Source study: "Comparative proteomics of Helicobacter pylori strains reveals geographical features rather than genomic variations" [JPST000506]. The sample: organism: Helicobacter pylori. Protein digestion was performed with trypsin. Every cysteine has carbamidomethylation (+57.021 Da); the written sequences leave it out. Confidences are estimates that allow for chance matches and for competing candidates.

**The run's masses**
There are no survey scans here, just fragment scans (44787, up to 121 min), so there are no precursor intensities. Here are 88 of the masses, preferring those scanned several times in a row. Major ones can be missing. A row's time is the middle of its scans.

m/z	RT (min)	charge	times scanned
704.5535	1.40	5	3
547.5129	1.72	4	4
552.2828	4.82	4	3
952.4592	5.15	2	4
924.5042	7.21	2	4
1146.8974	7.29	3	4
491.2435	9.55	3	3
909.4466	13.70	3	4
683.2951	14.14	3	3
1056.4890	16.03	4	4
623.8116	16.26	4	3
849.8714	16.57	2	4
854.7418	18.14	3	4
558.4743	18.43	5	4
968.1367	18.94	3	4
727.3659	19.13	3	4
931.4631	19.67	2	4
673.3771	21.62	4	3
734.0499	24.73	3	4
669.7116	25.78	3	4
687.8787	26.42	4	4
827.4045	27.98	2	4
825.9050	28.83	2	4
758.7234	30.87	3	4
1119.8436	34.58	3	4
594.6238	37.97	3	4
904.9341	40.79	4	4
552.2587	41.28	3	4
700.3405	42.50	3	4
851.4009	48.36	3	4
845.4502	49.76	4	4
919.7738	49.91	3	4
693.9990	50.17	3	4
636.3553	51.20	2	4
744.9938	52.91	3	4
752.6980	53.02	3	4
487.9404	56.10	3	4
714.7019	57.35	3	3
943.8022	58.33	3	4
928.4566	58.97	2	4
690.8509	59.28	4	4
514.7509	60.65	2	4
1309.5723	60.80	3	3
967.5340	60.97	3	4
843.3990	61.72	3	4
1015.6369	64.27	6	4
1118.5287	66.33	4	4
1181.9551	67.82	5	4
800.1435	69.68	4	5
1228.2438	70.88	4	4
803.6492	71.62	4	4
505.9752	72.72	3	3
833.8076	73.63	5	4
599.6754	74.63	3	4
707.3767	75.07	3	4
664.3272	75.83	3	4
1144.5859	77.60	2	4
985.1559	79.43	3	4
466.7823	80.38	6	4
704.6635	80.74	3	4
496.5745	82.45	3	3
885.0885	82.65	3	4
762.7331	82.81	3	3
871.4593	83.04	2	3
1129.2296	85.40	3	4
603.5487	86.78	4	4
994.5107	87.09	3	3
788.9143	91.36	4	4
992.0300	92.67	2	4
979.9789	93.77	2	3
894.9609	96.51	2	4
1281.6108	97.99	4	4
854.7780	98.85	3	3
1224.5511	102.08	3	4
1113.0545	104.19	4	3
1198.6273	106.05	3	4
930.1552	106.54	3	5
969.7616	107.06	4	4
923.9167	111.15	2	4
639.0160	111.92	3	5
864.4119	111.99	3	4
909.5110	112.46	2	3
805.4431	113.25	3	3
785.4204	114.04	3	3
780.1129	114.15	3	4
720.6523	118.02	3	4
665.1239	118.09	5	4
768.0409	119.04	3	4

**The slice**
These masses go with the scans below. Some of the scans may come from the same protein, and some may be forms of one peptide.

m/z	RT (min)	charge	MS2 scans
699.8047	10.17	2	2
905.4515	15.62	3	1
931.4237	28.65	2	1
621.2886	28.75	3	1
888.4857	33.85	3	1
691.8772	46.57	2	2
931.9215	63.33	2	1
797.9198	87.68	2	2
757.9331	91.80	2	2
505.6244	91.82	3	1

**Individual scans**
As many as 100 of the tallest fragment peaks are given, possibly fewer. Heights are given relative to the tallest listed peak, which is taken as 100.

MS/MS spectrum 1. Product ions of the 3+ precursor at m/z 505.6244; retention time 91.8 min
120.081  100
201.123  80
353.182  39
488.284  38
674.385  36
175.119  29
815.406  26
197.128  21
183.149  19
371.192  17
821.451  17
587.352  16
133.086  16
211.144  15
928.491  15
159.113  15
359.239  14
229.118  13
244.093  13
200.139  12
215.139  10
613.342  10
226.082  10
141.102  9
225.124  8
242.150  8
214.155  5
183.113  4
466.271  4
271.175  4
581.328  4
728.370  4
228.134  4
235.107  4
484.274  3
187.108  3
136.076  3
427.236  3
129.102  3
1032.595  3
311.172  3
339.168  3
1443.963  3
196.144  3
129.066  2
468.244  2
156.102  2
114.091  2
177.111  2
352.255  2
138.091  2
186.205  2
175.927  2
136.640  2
Peak labels: y1 (175.119); y3 (359.239); y4 (488.284); y5 (587.352); y6 (674.385); y7 (821.451); b3 (371.192); b4 (484.274); b5 (581.328); y2-NH3 (271.175); b2-H2O (225.124); b3-H2O (353.182); b4-H2O (466.271); a2 (215.139); int. SV-CO (159.113); int. IP-CO (183.149); int. SV (187.108); int. VE-CO (201.123); int. IP (211.144); int. LQ-CO (214.155); int. VE (229.118); int. FS (235.107); int. LQ (242.150); imm(F) (120.081)
Putative IDs:
1) ELQIPLFSVEAIR, high
Protein: Arginase (A0A6F8E8G8)

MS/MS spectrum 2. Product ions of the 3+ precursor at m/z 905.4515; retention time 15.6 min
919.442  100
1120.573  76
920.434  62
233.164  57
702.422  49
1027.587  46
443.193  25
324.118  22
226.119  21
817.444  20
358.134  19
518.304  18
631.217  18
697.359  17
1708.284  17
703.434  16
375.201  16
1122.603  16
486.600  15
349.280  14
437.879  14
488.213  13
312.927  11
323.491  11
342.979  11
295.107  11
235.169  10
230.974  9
Peak labels: y4 (518.304); y6 (702.422); y7 (817.444); y9 (1027.587); b3 (375.201); a2 (233.164); int. NQD (358.134)
Putative IDs:
1) FLNQDINALANDDNEPIDAITNRK, low
Protein: Flagellar hook protein FlgE (HGK51_04410, A0ABD7CCG7), if the peptide is right

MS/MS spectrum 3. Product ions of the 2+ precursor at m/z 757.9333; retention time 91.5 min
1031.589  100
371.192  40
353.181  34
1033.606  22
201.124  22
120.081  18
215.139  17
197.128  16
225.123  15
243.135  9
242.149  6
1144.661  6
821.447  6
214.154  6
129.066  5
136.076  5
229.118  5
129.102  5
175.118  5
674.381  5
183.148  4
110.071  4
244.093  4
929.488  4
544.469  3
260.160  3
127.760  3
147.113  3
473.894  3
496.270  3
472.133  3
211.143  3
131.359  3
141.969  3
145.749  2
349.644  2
The same neutral mass as scan 1, at another charge and at about the same time. Recurring here: that scan's b3, y1, y6 and y7.
Peak labels: y1 (175.118); y6 (674.381); y7 (821.447); y9 (1031.589); y10 (1144.661); b2 (243.135); b3 (371.192); b2-H2O (225.123); b3-H2O (353.181); a2 (215.139); int. IP-CO (183.148); int. VE-CO (201.124); int. IP (211.143); int. LQ-CO (214.154); int. VE (229.118); int. LQ (242.149); imm(F) (120.081)
Putative IDs:
1) ELQIPLFSVEAIR, high
Protein: Arginase (A0A6F8E8G8)

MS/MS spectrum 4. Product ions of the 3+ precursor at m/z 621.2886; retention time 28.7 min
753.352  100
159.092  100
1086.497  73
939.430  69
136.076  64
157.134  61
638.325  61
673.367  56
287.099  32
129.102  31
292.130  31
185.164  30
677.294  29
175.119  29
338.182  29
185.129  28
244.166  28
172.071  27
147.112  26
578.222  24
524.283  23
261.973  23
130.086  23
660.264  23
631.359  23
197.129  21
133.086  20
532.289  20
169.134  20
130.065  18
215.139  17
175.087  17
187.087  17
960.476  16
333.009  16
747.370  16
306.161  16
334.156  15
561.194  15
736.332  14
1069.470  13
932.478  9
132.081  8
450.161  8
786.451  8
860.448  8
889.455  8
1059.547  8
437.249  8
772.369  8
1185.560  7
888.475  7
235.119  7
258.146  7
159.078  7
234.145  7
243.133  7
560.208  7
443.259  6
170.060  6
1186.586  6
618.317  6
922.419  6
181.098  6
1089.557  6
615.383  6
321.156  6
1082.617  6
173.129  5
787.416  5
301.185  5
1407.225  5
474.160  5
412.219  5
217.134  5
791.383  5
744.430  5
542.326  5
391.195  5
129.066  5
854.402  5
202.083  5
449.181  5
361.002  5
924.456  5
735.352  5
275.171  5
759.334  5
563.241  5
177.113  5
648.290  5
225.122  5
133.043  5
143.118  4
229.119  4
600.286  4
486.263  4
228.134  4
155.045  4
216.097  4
Peak labels: y1 (175.119); y2 (338.182); y3 (437.249); y4 (524.283); y5 (638.325); y6 (753.352); y7 (939.430); y8 (1086.497); y9 (1185.560); b2 (172.071); b3 (287.099); b4 (450.161); b5 (578.222); b6 (677.294); y2-NH3 (321.156); y6-NH3 (736.332); y8-NH3 (1069.470); b2-NH3 (155.045); b5-H2O (560.208); b5-NH3 (561.194); b6-NH3 (660.264); b7-NH3 (759.334); int. NS (202.083); int. QV (228.134); int. YQ (292.130); int. FW-CO (306.161); int. FW (334.156); int. YQV (391.195); int. FWD (449.181); int. VVFW (532.289); imm(Y) (136.076); imm(W) (159.092)
Putative IDs:
1) NGDYQVVFWDNSVYR, high
Protein: Class I SAM-dependent methyltransferase (F7218_06015, A0A1Q4NI19)
Likely interfering peptide: NKDELFLITNMVAQPK, charge 3, m/z 621.00; its peaks: y1 (147.112); y2 (244.166); y4 (443.259); y5 (542.326); y6 (673.367); b6 (747.370); y7 (787.416); b7 (860.448)

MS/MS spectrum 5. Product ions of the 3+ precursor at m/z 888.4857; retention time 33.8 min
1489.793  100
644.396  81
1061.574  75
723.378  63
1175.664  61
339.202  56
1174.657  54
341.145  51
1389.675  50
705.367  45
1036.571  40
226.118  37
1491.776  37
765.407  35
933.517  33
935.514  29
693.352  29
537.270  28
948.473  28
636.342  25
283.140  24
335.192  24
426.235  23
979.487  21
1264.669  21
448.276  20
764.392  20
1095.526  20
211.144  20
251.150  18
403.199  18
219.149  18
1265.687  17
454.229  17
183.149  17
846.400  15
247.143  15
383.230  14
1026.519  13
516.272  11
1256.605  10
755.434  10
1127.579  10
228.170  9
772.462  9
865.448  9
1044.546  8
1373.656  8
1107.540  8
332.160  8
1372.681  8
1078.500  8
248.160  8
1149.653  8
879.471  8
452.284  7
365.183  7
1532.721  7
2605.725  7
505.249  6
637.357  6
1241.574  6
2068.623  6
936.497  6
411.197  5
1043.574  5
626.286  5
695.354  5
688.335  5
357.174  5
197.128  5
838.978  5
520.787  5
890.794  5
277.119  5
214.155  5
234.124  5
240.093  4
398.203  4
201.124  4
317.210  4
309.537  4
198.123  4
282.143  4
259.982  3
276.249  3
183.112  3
Peak labels: y2 (248.160); y3 (335.192); y4 (448.276); y6 (644.396); y7 (772.462); y8 (935.514); y9 (1036.571); y10 (1149.653); y11 (1264.669); y13 (1489.793); b2 (251.150); b6 (636.342); b7 (723.378); b9 (933.517); b10 (1061.574); b11 (1174.657); y7-NH3 (755.434); b5-H2O (505.249); b7-H2O (705.367); b10-H2O (1043.574); b10-NH3 (1044.546); int. LS-H2O (183.112); int. PL-CO (183.149); int. PV (197.128); int. PQ-CO (198.123); int. LS (201.124); int. PL (211.144); int. PQ (226.118); int. PLQ (339.202); int. PQD (341.145); int. QDL (357.174); int. SPLQ (426.235); int. PLQI (452.284); int. IPQD (454.229); b11+i (1175.664)
Putative IDs:
1) LHGNTLSPLQIPQDLTYQPVLSTK, high
Protein: Flagellar hook protein FlgE (HGK51_04410, A0ABD7CCG7)

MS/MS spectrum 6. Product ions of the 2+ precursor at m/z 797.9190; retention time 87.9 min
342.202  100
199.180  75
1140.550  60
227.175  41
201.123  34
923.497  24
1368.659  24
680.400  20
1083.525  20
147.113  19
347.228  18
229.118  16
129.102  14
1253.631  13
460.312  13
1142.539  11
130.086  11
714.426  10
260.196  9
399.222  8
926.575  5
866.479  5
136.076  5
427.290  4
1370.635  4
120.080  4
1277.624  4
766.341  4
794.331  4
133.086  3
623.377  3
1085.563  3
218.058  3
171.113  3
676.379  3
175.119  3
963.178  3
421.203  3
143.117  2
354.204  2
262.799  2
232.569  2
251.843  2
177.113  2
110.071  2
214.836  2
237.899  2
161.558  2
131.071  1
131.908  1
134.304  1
Peak labels: y1 (147.113); y2 (260.196); y3 (347.228); y4 (460.312); y5 (623.377); y6 (680.400); y7 (866.479); y8 (923.497); y9 (1083.525); y10 (1140.550); y11 (1253.631); y12 (1368.659); b2 (227.175); b3 (342.202); y1-H2O (129.102); y1-NH3 (130.086); a2 (199.180); int. IG-CO (143.117); int. IG (171.113); int. LS (201.123); int. GC (218.058); int. LD (229.118); int. LDIG (399.222); imm(Y) (136.076)
Putative IDs:
1) LLDIGCGWGYLSIK, high
Protein: Class I SAM-dependent methyltransferase (F7218_06015, A0A1Q4NI19)

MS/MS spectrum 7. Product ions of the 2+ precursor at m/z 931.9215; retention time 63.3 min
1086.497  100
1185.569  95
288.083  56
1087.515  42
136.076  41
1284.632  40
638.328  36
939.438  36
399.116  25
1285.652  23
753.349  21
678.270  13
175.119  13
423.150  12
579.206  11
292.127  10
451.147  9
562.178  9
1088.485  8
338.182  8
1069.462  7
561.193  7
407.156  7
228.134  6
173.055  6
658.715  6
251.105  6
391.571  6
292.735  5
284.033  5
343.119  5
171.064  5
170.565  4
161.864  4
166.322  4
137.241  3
Compared with scan 4, this peptide measures about 0.98 Da heavier. Recurring here: that scan's y1, y2, y5, y6, y7, y8 and y9. Shifted by that mass: that scan's b2 to 173.055, b3 to 288.083, b4 to 451.147, b5 to 579.206, b6 to 678.270.
Peak labels: y1 (175.119); y2 (338.182); y5 (638.328); y6 (753.349); y7 (939.438); y8 (1086.497); y9 (1185.569); y10 (1284.632); b2 (173.055); b3 (288.083); b4 (451.147); b5 (579.206); b6 (678.270); y8-NH3 (1069.462); b5-H2O (561.193); b5-NH3 (562.178); a4 (423.150); int. QV (228.134); int. YQ (292.127); int. DYQ (407.156); imm(Y) (136.076)
Putative IDs:
1) N(+0.98)GDYQVVFWDNSVYR, high
Protein: Class I SAM-dependent methyltransferase (F7218_06015, A0A1Q4NI19)

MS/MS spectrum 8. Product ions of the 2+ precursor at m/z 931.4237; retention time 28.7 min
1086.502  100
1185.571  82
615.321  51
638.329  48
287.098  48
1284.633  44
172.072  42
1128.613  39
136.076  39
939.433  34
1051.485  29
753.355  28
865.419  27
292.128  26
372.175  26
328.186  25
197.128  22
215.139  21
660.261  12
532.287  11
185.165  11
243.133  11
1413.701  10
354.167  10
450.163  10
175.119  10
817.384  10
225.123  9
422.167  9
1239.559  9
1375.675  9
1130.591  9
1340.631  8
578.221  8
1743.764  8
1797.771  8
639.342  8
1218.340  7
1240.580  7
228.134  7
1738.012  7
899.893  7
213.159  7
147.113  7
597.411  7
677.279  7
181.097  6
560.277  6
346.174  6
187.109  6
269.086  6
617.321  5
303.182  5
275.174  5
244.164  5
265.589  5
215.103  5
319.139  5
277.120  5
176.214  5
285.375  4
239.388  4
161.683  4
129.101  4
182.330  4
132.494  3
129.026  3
Same neutral mass as scan 4, in a different charge state and at about the same time. Shared peaks include that scan's b4, b5, y1, y5, y6, y7, y8 and y9.
Peak labels: y1 (175.119); y5 (638.329); y6 (753.355); y7 (939.433); y8 (1086.502); y9 (1185.571); y10 (1284.633); b2 (172.072); b3 (287.098); b4 (450.163); b5 (578.221); b3-H2O (269.086); b6-NH3 (660.261); a4 (422.167); int. SV (187.109); int. QV (228.134); int. YQ (292.128); imm(Y) (136.076)
Putative IDs:
1) NGDYQVVFWDNSVYR, fairly high
Protein: Class I SAM-dependent methyltransferase (F7218_06015, A0A1Q4NI19)

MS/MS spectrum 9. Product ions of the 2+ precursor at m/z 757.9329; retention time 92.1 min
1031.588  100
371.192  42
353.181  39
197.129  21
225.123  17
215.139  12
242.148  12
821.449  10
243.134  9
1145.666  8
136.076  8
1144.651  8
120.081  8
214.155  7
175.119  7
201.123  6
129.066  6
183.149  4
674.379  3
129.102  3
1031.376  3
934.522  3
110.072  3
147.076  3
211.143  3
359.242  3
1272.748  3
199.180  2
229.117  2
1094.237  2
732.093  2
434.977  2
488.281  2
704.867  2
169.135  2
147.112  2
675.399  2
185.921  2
The same neutral mass as scan 1, at another charge and at about the same time. Shared peaks include scan 1's b3, y1, y3, y4, y6 and y7.
Peak labels: y1 (175.119); y3 (359.242); y4 (488.281); y6 (674.379); y7 (821.449); y8 (934.522); y9 (1031.588); y10 (1144.651); y11 (1272.748); b2 (243.134); b3 (371.192); b2-H2O (225.123); b3-H2O (353.181); a2 (215.139); int. IP-CO (183.149); int. VE-CO (201.123); int. IP (211.143); int. LQ-CO (214.155); int. VE (229.117); int. LQ (242.148); imm(F) (120.081)
Putative IDs:
1) ELQIPLFSVEAIR, high
Protein: Arginase (A0A6F8E8G8)

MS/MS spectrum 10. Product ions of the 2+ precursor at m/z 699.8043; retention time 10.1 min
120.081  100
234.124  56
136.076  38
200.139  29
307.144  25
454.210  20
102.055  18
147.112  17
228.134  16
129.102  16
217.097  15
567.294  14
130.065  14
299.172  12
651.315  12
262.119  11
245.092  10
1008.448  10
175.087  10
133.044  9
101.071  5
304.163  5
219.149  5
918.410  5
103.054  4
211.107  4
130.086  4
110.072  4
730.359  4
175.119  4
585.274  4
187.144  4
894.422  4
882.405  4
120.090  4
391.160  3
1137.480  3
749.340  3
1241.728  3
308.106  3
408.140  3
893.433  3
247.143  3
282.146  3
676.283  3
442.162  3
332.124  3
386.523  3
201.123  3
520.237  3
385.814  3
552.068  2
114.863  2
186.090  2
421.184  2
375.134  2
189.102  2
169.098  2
Peak labels: y1 (147.112); y2 (307.144); y3 (454.210); y4 (567.294); y5 (730.359); y6 (893.433); y7 (1008.448); y8 (1137.480); b2 (262.119); b3 (391.160); y1-H2O (129.102); y1-NH3 (130.086); b2-NH3 (245.092); a2 (234.124); int. FC (308.106); int. EDY (408.140); int. DYY (442.162); imm(E) (102.055); imm(F) (120.081); imm(C(cam)) (133.044); imm(Y) (136.076)
Putative IDs:
1) NFEDYYLFCK, high
Protein: Arginase (A0A6F8E8G8)

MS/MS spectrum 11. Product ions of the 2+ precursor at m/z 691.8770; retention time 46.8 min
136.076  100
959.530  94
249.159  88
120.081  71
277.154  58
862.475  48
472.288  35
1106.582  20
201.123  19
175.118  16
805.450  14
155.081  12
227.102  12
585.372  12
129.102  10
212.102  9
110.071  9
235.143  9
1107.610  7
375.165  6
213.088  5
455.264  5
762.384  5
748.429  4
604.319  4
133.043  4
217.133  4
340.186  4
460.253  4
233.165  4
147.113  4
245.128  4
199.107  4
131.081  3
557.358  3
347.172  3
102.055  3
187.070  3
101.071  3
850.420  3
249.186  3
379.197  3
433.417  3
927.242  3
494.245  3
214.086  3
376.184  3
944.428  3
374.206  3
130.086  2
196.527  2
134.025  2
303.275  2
Peak labels: y1 (175.118); y4 (472.288); y5 (585.372); y6 (748.429); y7 (805.450); y8 (862.475); y9 (959.530); y10 (1106.582); b2 (277.154); y4-NH3 (455.264); a2 (249.159); int. PG (155.081); int. SL (201.123); int. PGG (212.102); int. FP-CO (217.133); int. FP (245.128); int. YLP (374.206); int. PGGY (375.165); imm(F) (120.081); imm(Y) (136.076)
Putative IDs:
1) YIFPGGYLPSLR, high
Protein: Class I SAM-dependent methyltransferase (F7218_06015, A0A1Q4NI19)

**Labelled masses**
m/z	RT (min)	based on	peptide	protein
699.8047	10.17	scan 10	NFEDYYLFCK	Arginase (A0A6F8E8G8)
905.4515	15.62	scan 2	FLNQDINALANDDNEPIDAITNRK (uncertain)	Flagellar hook protein FlgE (A0ABD7CCG7), if the peptide is right
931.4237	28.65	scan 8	NGDYQVVFWDNSVYR	Class I SAM-dependent methyltransferase (A0A1Q4NI19)
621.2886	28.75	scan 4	NGDYQVVFWDNSVYR	Class I SAM-dependent methyltransferase (A0A1Q4NI19)
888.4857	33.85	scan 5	LHGNTLSPLQIPQDLTYQPVLSTK	Flagellar hook protein FlgE (A0ABD7CCG7)
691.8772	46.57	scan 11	YIFPGGYLPSLR	Class I SAM-dependent methyltransferase (A0A1Q4NI19)
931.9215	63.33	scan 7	N(+0.98)GDYQVVFWDNSVYR	Class I SAM-dependent methyltransferase (A0A1Q4NI19)
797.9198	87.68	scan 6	LLDIGCGWGYLSIK	Class I SAM-dependent methyltransferase (A0A1Q4NI19)
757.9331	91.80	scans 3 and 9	ELQIPLFSVEAIR	Arginase (A0A6F8E8G8)
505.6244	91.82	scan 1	ELQIPLFSVEAIR	Arginase (A0A6F8E8G8)

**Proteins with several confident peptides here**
- Scans 1, 3, 9 and 10: 2 peptides of Arginase (A0A6F8E8G8). These scans cover residues 58-67 and 197-209 of its 322 residues.
- Scans 4, 6, 7, 8 and 11: 3 peptides of Class I SAM-dependent methyltransferase (F7218_06015, A0A1Q4NI19). These scans cover residues 16-30, 165-178 and 284-295 of its 389 residues.